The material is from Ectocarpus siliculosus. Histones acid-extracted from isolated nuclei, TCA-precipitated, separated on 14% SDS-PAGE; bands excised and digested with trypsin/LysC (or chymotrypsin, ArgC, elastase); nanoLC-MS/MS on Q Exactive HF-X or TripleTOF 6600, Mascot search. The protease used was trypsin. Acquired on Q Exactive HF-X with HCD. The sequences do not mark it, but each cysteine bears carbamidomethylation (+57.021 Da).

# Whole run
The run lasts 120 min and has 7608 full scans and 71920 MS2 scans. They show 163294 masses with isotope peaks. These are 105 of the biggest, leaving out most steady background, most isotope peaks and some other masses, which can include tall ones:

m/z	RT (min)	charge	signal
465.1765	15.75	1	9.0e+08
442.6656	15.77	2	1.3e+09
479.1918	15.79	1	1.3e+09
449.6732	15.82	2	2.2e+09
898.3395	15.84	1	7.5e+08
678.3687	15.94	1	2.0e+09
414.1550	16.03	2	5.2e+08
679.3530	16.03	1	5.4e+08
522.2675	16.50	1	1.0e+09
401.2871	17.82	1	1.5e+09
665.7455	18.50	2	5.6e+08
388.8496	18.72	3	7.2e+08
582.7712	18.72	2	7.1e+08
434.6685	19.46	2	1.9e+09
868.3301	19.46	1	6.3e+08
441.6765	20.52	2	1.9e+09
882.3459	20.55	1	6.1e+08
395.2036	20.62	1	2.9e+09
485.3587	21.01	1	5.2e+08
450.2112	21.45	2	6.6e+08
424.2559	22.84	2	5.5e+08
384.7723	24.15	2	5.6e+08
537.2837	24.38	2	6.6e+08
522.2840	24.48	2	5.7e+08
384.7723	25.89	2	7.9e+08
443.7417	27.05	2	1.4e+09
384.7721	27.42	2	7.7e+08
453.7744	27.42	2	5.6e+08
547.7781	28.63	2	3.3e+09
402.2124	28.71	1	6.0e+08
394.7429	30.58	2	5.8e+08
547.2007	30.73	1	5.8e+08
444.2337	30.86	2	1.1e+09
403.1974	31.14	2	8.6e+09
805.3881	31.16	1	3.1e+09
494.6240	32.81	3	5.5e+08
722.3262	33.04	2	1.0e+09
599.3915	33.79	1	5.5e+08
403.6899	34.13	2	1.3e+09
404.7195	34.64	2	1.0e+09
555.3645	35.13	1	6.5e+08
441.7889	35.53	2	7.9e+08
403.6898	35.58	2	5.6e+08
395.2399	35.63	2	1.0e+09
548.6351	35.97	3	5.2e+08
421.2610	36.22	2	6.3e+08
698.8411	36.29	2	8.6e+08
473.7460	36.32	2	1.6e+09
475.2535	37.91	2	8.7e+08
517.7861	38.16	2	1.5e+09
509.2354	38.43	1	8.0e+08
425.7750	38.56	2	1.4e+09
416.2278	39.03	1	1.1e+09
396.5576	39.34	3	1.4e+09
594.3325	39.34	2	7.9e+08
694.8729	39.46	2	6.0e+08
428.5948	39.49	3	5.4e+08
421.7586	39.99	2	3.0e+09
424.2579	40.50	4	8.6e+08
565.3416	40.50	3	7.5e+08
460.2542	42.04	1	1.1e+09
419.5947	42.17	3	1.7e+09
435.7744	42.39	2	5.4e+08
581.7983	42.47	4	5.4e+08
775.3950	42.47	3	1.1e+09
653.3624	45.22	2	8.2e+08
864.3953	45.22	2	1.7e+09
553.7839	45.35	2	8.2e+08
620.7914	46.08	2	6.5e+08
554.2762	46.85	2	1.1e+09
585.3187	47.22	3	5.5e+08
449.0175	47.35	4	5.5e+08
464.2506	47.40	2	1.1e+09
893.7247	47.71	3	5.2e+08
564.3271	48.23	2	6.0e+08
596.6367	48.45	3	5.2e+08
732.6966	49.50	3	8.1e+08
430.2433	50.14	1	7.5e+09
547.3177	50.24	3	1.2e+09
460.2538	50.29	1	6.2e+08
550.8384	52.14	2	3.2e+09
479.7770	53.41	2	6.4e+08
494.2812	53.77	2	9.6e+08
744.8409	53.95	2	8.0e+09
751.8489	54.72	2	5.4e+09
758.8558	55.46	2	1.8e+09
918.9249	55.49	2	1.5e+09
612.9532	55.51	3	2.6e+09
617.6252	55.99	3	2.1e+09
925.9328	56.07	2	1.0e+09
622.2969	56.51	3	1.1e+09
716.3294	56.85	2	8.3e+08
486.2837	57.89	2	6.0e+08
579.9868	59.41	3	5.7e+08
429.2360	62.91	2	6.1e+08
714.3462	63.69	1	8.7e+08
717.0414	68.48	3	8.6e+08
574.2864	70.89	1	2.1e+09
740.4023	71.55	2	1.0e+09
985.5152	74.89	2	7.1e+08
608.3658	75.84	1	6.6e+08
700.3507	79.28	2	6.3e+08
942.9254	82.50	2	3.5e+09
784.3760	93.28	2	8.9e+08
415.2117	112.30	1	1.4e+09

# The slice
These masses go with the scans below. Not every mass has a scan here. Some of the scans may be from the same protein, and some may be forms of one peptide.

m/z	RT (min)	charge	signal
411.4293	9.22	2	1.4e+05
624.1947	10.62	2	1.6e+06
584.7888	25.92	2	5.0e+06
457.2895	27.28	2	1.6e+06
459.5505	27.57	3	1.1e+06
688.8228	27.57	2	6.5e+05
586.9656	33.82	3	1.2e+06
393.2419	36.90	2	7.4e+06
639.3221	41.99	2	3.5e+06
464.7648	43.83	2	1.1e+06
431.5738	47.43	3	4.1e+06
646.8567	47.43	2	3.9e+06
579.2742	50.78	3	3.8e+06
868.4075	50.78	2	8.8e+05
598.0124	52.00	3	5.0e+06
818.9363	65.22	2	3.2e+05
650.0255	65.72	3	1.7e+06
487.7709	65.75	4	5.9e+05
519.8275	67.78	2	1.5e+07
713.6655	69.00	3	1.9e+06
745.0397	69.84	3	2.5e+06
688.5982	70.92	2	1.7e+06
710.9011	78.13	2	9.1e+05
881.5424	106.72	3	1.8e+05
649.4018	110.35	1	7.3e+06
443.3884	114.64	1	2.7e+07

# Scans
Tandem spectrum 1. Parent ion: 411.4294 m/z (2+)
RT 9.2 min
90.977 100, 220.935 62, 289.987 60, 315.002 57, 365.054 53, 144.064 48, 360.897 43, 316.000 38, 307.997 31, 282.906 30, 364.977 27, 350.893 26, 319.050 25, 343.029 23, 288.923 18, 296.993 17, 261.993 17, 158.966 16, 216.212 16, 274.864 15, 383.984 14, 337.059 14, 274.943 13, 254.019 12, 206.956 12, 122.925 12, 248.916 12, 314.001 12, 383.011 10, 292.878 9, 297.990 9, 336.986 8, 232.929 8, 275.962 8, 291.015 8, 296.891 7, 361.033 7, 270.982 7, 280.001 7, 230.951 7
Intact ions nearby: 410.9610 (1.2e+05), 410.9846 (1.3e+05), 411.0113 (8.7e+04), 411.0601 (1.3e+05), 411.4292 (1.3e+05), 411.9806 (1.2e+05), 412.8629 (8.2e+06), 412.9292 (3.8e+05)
What each peak is: none made
First choice: not identified

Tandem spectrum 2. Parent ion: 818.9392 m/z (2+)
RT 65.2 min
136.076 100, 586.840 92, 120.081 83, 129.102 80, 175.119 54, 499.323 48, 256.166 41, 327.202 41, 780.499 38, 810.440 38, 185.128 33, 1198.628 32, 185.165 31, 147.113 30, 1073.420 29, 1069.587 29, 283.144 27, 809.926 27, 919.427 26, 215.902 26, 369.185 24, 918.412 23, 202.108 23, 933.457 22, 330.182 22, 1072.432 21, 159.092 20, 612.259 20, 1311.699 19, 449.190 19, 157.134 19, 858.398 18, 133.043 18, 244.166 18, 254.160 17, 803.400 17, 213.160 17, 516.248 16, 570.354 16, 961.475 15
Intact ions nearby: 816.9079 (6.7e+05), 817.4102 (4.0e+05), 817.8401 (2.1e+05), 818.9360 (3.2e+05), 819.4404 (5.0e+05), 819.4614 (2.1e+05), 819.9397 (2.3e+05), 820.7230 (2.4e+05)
What each peak is: none made
First choice: no peptide assigned

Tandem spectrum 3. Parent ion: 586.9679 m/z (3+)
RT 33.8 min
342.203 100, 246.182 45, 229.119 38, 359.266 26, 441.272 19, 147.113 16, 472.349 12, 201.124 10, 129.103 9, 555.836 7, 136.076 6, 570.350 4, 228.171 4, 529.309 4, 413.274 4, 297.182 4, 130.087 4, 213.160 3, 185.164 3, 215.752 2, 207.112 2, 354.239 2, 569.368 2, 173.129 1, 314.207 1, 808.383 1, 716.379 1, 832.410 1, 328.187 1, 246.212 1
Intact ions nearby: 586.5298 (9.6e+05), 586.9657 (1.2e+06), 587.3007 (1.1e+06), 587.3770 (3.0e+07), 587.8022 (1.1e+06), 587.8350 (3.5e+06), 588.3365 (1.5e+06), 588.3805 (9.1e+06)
What each peak is: none made
First choice: unknown

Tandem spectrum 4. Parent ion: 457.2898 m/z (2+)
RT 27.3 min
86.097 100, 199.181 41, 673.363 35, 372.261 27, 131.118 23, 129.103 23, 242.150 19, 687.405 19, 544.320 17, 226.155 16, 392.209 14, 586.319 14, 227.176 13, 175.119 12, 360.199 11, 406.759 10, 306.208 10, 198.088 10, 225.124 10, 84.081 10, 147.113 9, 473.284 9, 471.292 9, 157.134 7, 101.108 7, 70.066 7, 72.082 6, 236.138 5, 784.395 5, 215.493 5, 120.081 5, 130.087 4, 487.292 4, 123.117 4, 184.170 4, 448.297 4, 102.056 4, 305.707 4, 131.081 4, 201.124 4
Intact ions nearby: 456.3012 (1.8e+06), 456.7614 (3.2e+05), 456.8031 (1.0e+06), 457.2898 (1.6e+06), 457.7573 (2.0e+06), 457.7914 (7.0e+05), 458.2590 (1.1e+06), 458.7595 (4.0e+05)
What each peak is:
ion	m/z
imm. P	70.066
imm. V	72.082
imm. K-NH3	84.081
imm. L/I	86.097
imm. K	101.108
y1-H2O	129.103
y1-NH3	130.087
y1	147.113
a2	199.181
internal TV	201.124
internal PK	226.155
b2	227.176
y3	372.261
y4	487.292
y6	687.405
First choice: LLTVDPKK
Conf.: 98%
Runners-up: n/a
From: Possible CDPK (CDPK, D8LP07)
Likely interfering peptide: LQEALANR, charge 2, m/z 457.76; its peaks: y1 175.119, b2 242.150, y3 360.199, y4 473.284, y5 544.320, y6 673.363

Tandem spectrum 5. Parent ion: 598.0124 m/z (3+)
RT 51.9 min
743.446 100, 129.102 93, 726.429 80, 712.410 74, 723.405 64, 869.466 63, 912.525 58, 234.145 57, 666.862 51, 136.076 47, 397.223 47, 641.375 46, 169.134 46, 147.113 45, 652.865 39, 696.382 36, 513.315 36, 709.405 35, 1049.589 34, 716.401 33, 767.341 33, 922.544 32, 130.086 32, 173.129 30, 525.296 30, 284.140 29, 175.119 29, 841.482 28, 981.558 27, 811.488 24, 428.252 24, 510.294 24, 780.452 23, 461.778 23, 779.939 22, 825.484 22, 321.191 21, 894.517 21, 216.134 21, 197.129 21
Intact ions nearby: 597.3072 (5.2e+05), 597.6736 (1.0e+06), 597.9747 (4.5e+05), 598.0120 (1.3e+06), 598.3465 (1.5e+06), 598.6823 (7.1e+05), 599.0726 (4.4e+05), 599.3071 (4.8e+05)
What each peak is:
ion	m/z
y1-H2O	129.102
y1-NH3	130.086
y1	147.113
y2-H2O	216.134
y2	234.145
internal PW	284.140
b6++	321.191
internal PWL	397.223
b5	513.315
b10++	525.296
b6	641.375
b12++	666.862
b7	712.410
b13++	723.405
y6	743.446
b14++	779.939
b8	811.488
b9-H2O	894.517
b9	912.525
y8	981.558
b10	1049.589
First choice: RLTAAQAVTHPWLLSK
Conf.: 99%
Runners-up: n/a
From: Possible CDPK (CDPK, D8LP07)

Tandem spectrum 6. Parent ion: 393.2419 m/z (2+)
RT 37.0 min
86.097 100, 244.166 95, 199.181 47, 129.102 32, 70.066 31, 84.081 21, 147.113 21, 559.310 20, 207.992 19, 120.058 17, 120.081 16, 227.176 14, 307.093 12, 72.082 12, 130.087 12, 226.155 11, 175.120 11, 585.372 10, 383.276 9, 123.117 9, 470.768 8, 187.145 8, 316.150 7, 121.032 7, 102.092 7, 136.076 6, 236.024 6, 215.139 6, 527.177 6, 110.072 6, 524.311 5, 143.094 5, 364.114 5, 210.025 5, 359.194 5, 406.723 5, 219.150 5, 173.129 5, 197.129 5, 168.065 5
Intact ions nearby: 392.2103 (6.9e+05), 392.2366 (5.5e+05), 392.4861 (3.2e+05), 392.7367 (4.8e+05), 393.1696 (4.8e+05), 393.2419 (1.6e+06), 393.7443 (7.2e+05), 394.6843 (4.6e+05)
Against scan 4, the neutral mass is about 128.10 Da lighter. Shared peaks include that scan's b2 and y1. Shifted by that mass: that scan's y3 to 244.166 (y2 here), y4 to 359.194 (y3 here), y6 to 559.310 (y5 here).
What each peak is:
ion	m/z
imm. P	70.066
imm. V	72.082
imm. K-NH3	84.081
imm. L/I	86.097
y1-H2O	129.102
y1-NH3	130.087
y1	147.113
internal LT-CO	187.145
internal LT-H2O	197.129
a2	199.181
internal LT	215.139
y2-H2O	226.155
b2	227.176
y2	244.166
internal TVD	316.150
y3	359.194
b5-H2O	524.311
y5	559.310
First choice: LLTVDPK
Conf.: 99%
Runners-up: n/a
From: Possible CDPK (CDPK, D8LP07)

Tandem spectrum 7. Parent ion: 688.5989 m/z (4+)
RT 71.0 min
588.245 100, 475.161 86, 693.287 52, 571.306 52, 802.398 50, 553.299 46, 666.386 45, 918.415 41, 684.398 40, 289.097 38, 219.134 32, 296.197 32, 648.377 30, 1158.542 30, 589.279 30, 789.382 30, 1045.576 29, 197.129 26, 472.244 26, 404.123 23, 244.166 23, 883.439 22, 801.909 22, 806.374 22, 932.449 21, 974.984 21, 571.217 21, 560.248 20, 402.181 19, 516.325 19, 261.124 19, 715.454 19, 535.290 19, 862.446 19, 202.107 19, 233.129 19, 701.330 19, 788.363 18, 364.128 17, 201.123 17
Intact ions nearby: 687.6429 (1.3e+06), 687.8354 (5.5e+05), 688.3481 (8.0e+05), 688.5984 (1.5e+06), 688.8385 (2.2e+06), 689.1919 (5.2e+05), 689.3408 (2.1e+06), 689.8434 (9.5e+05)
What each peak is:
ion	m/z
y10-NH3++	571.306
y6	715.454
b13-NH3++	788.363
b7	802.398
y16++	974.984
y9	1045.576
First choice: AGNFKFHPEYWQSISNEAKDLIR picked at isotope +1
Conf.: 45%
Runners-up: n/a
From: Possible CDPK (CDPK, D8LP07), if the peptide is right

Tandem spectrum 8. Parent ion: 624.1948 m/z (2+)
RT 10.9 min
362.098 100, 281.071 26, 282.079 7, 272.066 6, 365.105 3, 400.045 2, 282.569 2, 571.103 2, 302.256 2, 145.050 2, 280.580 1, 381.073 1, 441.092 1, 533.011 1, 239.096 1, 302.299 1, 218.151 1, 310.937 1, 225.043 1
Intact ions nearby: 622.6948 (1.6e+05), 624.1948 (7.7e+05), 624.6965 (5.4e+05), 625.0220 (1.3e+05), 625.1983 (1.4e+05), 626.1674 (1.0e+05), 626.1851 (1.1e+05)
What each peak is: none made
First choice: unassigned

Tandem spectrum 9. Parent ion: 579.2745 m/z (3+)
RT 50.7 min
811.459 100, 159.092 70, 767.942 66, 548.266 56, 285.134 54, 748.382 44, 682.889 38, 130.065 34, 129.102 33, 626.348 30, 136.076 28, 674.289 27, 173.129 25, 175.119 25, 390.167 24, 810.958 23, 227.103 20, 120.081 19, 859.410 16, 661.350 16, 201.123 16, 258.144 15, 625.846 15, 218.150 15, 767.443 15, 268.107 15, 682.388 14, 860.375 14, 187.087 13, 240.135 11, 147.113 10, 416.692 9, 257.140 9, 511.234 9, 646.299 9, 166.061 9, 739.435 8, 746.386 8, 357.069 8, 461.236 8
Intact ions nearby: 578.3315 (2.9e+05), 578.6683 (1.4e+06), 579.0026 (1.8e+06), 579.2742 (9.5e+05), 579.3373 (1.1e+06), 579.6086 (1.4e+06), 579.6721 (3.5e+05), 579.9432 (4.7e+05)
What each peak is:
ion	m/z
imm. F	120.081
y1-H2O	129.102
imm. Y	136.076
y1	147.113
imm. W	159.092
y2-NH3	201.123
y2	218.150
internal PE	227.103
a2	257.140
b2	285.134
internal PEY	390.167
y4	461.236
b4	511.234
y5	548.266
a5	646.299
y6	661.350
b5	674.289
y7	748.382
y8-NH3	859.410
b6	860.375
First choice: FHPEYWQSISNEAK
Conf.: 99%
Runners-up: n/a
From: Possible CDPK (CDPK, D8LP07)

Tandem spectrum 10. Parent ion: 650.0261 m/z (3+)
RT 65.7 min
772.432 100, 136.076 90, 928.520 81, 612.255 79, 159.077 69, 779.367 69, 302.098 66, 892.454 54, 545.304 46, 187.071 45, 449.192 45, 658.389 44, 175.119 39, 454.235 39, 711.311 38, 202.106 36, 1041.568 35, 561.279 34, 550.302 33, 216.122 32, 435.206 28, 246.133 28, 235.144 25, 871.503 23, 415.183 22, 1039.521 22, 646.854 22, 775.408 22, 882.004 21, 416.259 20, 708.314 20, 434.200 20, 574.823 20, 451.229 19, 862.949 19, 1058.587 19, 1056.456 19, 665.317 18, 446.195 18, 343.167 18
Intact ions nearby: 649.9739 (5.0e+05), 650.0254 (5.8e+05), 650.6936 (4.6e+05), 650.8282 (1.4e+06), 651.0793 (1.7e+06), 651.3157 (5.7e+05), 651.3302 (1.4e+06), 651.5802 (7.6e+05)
What each peak is:
ion	m/z
a2	159.077
y1	175.119
b2	187.071
b3	302.098
b4	415.183
y3	416.259
b8++	454.235
y4	545.304
y11++	646.854
y5	658.389
y6	772.432
b7-H2O	775.408
y7	871.503
y8	928.520
First choice: DADLLKHNLGVNLEQLR
Conf.: 99%
Runners-up: n/a
From: Possible CDPK (CDPK, D8LP07)
Likely interfering peptide: RGM(ox)SIM(ox)NSFINDVFER, charge 3, m/z 649.97; its peaks: y3 451.229, y4 550.302, b5 561.279, b6 708.314, y6 779.367, y7 892.454, y8 1039.521, b9 1056.456

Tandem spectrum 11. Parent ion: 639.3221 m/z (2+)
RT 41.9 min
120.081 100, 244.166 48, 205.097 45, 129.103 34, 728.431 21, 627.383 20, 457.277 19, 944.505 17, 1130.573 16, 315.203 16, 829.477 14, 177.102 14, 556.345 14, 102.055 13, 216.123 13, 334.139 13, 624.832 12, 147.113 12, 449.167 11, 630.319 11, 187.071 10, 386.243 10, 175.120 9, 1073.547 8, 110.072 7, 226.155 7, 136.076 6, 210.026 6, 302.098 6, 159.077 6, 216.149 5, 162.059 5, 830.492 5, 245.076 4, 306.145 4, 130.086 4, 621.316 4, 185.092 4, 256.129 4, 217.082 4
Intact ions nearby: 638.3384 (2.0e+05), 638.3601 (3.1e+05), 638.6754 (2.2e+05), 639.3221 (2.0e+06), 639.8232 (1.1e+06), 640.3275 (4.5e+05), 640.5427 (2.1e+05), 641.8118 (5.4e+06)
What each peak is:
ion	m/z
imm. E	102.055
imm. F	120.081
y1-H2O	129.103
y1-NH3	130.086
y1	147.113
internal GE-CO	159.077
a2	177.102
internal GE	187.071
b2	205.097
internal DT	217.082
y2-H2O	226.155
y2	244.166
internal ED	245.076
internal GED	302.098
a3	306.145
y3	315.203
b3	334.139
y4	386.243
b4	449.167
y5	457.277
y6	556.345
y7	627.383
p-H2O++	630.319
y8	728.431
y9	829.477
y10	944.505
y11	1073.547
y12	1130.573
First choice: FGEDTTAVAAAPK
Conf.: 99%
Runners-up: n/a
From: SAP domain-containing protein (Esi_0006_0024, D8LQC6)

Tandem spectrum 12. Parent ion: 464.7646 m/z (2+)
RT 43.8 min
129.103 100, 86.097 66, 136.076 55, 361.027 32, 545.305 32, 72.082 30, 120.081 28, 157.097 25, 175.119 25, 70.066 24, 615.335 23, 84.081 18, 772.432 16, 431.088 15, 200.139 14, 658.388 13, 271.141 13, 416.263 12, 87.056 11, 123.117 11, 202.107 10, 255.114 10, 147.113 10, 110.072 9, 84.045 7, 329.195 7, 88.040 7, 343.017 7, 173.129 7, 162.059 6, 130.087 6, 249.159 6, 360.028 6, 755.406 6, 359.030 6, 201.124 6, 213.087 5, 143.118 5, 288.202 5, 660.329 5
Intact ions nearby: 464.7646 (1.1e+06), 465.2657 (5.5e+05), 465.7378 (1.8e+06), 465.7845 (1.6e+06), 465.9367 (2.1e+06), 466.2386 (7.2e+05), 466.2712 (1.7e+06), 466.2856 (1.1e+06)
Against scan 10, this peptide measures about 1019.54 Da lighter. Shared peaks include scan 10's y1, y3, y4, y5 and y6.
What each peak is:
ion	m/z
imm. V	72.082
imm. E-H2O	84.045
imm. L/I	86.097
imm. N	87.056
a2	129.103
b2	157.097
y1	175.119
b3	271.141
y2	288.202
y3	416.263
y4	545.305
y5	658.388
y6-NH3	755.406
y6	772.432
First choice: GVNLEQLR
Conf.: 99%
Runners-up: n/a
From: Possible CDPK (CDPK, D8LP07)

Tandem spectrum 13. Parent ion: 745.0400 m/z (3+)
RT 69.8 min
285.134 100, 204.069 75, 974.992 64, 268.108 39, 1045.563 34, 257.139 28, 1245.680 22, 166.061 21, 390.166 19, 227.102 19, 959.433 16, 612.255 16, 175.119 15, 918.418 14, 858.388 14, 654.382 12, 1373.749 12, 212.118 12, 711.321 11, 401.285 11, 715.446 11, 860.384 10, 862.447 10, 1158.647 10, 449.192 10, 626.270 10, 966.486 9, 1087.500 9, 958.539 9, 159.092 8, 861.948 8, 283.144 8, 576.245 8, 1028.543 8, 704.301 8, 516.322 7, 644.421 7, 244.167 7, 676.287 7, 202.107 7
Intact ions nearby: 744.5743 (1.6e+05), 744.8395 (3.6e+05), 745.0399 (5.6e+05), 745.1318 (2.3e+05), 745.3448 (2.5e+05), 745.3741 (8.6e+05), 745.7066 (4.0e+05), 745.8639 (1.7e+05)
Relative to scan 9, this peptide measures about 497.30 Da heavier. Recurring here: scan 9's b2 and b6. Shifted by that mass: scan 9's y1 to 644.421 (y5 here), y2 to 715.446 (y6 here), y4 to 958.539 (y8 here), y5 to 1045.563 (y9 here), y6 to 1158.647 (y10 here).
What each peak is:
ion	m/z
imm. W	159.092
y1	175.119
internal PE	227.102
a2	257.139
b2	285.134
internal PEY	390.166
y3	401.285
y4	516.322
internal PEYW	576.245
y5	644.421
internal PEYWQ	704.301
y6	715.446
b6	860.384
y14++	861.948
y14++ M+1	862.447
y8	958.539
y16-NH3++	966.486
y16++	974.992
y9-NH3	1028.543
y9	1045.563
y10	1158.647
y11	1245.680
y12	1373.749
First choice: FHPEYWQSISNEAKDLIR
Conf.: 99%
Runners-up: n/a
From: Possible CDPK (CDPK, D8LP07)

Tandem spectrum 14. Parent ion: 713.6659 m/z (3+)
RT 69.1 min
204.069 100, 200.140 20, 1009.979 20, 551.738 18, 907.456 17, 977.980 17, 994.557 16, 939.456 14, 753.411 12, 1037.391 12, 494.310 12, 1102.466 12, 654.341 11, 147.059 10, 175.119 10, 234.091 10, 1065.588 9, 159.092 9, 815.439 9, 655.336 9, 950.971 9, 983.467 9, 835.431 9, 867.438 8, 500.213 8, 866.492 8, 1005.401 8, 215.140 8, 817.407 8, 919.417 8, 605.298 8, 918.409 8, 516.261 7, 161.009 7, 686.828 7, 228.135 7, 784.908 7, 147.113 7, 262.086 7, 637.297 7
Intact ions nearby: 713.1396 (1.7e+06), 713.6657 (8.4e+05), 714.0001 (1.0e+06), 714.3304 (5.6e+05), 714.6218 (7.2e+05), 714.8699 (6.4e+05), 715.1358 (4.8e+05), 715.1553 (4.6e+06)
What each peak is:
ion	m/z
y1	175.119
b4	516.261
y9++	551.738
b16++	918.409
y17++	983.467
y8	1005.401
y9	1102.466
First choice: (ac)-MVSRPNPRGPEEEANEER
Conf.: 65%
Runners-up: n/a
From: Uncharacterized protein (Esi_0086_0035, D7G7Y6), if the peptide is right

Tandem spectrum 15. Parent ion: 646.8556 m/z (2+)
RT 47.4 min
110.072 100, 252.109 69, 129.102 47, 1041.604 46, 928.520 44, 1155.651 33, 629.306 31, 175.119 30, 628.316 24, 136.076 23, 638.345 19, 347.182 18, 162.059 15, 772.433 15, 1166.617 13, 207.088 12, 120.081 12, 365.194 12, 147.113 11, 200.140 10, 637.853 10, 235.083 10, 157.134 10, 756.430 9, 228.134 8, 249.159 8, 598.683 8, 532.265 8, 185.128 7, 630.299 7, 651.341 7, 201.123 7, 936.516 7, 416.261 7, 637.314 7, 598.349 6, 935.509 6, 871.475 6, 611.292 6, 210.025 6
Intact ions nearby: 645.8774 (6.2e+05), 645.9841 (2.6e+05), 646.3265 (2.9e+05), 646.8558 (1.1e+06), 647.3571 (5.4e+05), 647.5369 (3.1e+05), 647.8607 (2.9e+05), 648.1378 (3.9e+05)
Against scan 12, this peptide measures about 364.18 Da heavier. Shared peaks include that scan's y1, y3 and y6.
What each peak is:
ion	m/z
imm. H	110.072
y1	175.119
internal NL-CO	200.140
internal NL	228.134
b2-NH3	235.083
b2	252.109
b3-H2O	347.182
b3	365.194
y3	416.261
p-H2O++	637.853
p-NH3++	638.345
y6	772.433
y8	928.520
y9	1041.604
y10	1155.651
First choice: HNLGVNLEQLR
Conf.: 99%
Runners-up: n/a
From: Possible CDPK (CDPK, D8LP07)

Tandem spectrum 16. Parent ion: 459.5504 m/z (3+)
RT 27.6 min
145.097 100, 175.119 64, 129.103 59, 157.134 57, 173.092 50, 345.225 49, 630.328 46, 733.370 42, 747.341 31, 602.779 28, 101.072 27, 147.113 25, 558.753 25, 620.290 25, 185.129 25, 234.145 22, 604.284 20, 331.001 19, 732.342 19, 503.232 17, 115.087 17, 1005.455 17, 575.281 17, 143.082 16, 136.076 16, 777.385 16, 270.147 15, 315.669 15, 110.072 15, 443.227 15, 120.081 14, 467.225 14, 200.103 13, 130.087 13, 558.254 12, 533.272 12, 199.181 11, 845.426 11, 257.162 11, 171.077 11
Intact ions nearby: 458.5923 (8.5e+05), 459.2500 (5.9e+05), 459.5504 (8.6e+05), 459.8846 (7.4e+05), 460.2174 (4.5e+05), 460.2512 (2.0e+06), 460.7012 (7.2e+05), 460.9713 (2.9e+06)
What each peak is:
ion	m/z
imm. Q	101.072
imm. H	110.072
imm. Y	136.076
a2	145.097
b2	173.092
y1	175.119
y3	467.225
y7++	503.232
y8-H2O++	558.254
y8-NH3++	558.753
y9++	602.779
y4	604.284
y5	732.342
y6	845.426
y7	1005.455
First choice: TAAQCLQHYER
Conf.: 99%
Runners-up: n/a
From: Uncharacterized protein (Esi_1122_0001, D7FHV1)

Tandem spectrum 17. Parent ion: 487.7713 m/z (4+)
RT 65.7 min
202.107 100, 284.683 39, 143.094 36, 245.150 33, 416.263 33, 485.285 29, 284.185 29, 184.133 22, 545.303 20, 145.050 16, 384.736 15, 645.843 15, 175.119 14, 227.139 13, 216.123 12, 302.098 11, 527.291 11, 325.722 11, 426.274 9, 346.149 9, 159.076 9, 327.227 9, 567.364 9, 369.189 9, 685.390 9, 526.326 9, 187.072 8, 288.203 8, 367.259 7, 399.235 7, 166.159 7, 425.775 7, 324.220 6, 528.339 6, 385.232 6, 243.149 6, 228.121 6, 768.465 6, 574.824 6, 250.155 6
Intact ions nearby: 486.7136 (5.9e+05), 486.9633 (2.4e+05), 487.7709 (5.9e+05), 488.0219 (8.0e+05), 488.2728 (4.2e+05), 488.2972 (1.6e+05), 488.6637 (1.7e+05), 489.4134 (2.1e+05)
The same neutral mass as scan 10, at another charge and at about the same time. Shared peaks include scan 10's b2, b3, y1, y3 and y4.
What each peak is:
ion	m/z
a2	159.076
y1	175.119
b2	187.072
y2	288.203
b3	302.098
y3-NH3	399.235
y3	416.263
y4-H2O	527.291
y4	545.303
b12++	645.843
First choice: DADLLKHNLGVNLEQLR
Conf.: 90%
Runners-up: n/a
From: Possible CDPK (CDPK, D8LP07)

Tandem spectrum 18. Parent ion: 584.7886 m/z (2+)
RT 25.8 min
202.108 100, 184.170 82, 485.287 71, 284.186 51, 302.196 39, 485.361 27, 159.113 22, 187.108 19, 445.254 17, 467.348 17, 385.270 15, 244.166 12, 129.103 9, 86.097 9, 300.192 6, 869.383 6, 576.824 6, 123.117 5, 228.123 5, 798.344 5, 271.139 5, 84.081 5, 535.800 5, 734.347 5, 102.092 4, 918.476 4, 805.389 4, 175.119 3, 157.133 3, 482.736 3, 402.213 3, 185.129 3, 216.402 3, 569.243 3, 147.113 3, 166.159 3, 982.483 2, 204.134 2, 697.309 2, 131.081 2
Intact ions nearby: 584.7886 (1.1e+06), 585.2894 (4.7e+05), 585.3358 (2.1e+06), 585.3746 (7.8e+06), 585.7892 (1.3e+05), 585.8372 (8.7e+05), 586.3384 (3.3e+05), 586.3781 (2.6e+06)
What each peak is:
ion	m/z
imm. K-NH3	84.081
imm. L/I	86.097
y1-H2O	129.103
y1	147.113
a2	159.113
b2	187.108
y2	204.134
b3	300.192
y9-H2O++	482.736
y5	569.243
y6	697.309
y7-CH4SO	734.347
y7	798.344
y8-CH4SO	805.389
y8	869.383
y9-CH4SO	918.476
y9	982.483
First choice: SVLATQM(ox)M(ox)AGK
Conf.: 90%
Runners-up: n/a
From: Possible CDPK (CDPK, D8LP07)

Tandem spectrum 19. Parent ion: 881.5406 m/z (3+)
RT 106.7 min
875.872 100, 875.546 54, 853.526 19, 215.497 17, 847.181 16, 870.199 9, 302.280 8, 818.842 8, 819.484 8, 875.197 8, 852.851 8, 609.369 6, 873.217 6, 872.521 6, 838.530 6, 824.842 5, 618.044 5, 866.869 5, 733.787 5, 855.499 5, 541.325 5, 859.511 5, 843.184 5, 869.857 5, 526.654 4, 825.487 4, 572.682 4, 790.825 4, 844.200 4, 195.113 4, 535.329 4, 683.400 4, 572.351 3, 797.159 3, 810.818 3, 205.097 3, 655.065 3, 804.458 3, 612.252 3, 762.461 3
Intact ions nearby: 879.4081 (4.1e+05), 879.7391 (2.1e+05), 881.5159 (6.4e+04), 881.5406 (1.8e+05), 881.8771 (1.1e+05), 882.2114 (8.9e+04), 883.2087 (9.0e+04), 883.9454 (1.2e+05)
What each peak is: none made
First choice: none found

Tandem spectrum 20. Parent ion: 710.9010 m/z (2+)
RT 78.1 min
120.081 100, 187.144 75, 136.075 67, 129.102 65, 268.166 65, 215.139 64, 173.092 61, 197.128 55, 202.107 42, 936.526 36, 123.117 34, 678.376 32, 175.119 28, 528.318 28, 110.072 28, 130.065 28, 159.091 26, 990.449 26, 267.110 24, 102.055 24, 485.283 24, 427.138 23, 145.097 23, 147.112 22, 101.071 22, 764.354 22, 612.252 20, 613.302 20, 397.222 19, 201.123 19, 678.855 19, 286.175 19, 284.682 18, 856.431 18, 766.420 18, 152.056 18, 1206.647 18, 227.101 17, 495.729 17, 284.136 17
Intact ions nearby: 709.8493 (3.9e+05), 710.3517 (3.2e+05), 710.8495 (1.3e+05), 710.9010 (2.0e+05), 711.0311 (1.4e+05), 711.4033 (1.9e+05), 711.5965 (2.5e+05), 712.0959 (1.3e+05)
What each peak is:
ion	m/z
imm. Q	101.071
imm. H	110.072
imm. W	159.091
a2	187.144
b2-H2O	197.128
b2	215.139
b3-H2O	268.166
b3	286.175
internal PWL	397.222
y4	528.318
y6	766.420
y8	936.526
y11	1206.647
First choice: LTAAQAVTHPWLL
Conf.: 80%
Runners-up: n/a
From: Possible CDPK (CDPK, D8LP07), if the peptide is right

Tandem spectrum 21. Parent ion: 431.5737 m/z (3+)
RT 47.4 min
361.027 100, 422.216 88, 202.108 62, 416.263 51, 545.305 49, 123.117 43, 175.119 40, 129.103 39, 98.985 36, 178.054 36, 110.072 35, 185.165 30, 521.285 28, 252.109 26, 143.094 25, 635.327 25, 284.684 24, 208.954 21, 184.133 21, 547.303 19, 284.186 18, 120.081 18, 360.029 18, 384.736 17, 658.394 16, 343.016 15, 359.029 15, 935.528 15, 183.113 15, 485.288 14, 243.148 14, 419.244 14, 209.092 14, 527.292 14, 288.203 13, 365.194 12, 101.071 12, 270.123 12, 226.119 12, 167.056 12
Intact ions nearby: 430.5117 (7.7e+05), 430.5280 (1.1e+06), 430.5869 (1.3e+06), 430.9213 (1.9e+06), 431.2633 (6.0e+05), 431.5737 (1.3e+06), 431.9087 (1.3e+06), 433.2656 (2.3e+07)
The same neutral mass as scan 15, at another charge and at about the same time. Recurring here: scan 15's b2, b3, y1 and y3.
What each peak is:
ion	m/z
imm. Q	101.071
imm. H	110.072
y1	175.119
b2	252.109
y2	288.203
b3	365.194
y3	416.263
b4	422.216
b5	521.285
y4-H2O	527.292
y4	545.305
b6	635.327
y5	658.394
First choice: HNLGVNLEQLR
Conf.: 99%
Runners-up: n/a
From: Possible CDPK (CDPK, D8LP07)

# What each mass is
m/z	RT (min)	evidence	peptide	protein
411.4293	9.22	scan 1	unlabelled	-
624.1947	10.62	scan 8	unlabelled	-
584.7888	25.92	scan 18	SVLATQM(ox)M(ox)AGK	CDPK
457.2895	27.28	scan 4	LLTVDPKK	CDPK
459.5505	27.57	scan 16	TAAQCLQHYER	Uncharacterized protein (D7FHV1)
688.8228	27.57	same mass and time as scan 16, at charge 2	TAAQCLQHYER	Uncharacterized protein (D7FHV1)
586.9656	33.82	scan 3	unlabelled	-
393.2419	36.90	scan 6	LLTVDPK	CDPK
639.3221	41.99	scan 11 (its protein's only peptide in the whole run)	FGEDTTAVAAAPK	SAP domain-containing protein (D8LQC6) (rests on one peptide)
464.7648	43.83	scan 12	GVNLEQLR	CDPK
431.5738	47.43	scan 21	HNLGVNLEQLR	CDPK
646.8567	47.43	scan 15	HNLGVNLEQLR	CDPK
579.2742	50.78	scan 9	FHPEYWQSISNEAK	CDPK
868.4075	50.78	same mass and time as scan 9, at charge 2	FHPEYWQSISNEAK	CDPK
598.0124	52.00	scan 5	RLTAAQAVTHPWLLSK	CDPK
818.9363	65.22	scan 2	unlabelled	-
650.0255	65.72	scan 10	DADLLKHNLGVNLEQLR	CDPK
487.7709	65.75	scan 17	DADLLKHNLGVNLEQLR	CDPK
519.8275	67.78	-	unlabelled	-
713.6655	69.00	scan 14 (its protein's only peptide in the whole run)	(ac)-MVSRPNPRGPEEEANEER (uncertain)	Uncharacterized protein (D7G7Y6), if the peptide is right (rests on one peptide)
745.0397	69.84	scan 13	FHPEYWQSISNEAKDLIR	CDPK
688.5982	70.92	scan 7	AGNFKFHPEYWQSISNEAKDLIR picked at isotope +1 (only a guess)	CDPK, if the peptide is right
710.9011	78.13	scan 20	LTAAQAVTHPWLL (uncertain)	CDPK, if the peptide is right
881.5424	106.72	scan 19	unlabelled	-
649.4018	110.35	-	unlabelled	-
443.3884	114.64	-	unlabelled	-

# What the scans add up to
- Scans 4, 5, 6, 9, 10, 12, 13, 15, 17, 18 and 21: 9 peptides of Possible CDPK (CDPK, D8LP07). These scans cover residues 67-84, 86-126 and 140-150 of its 156 residues. Scans 7 and 20 may belong here too.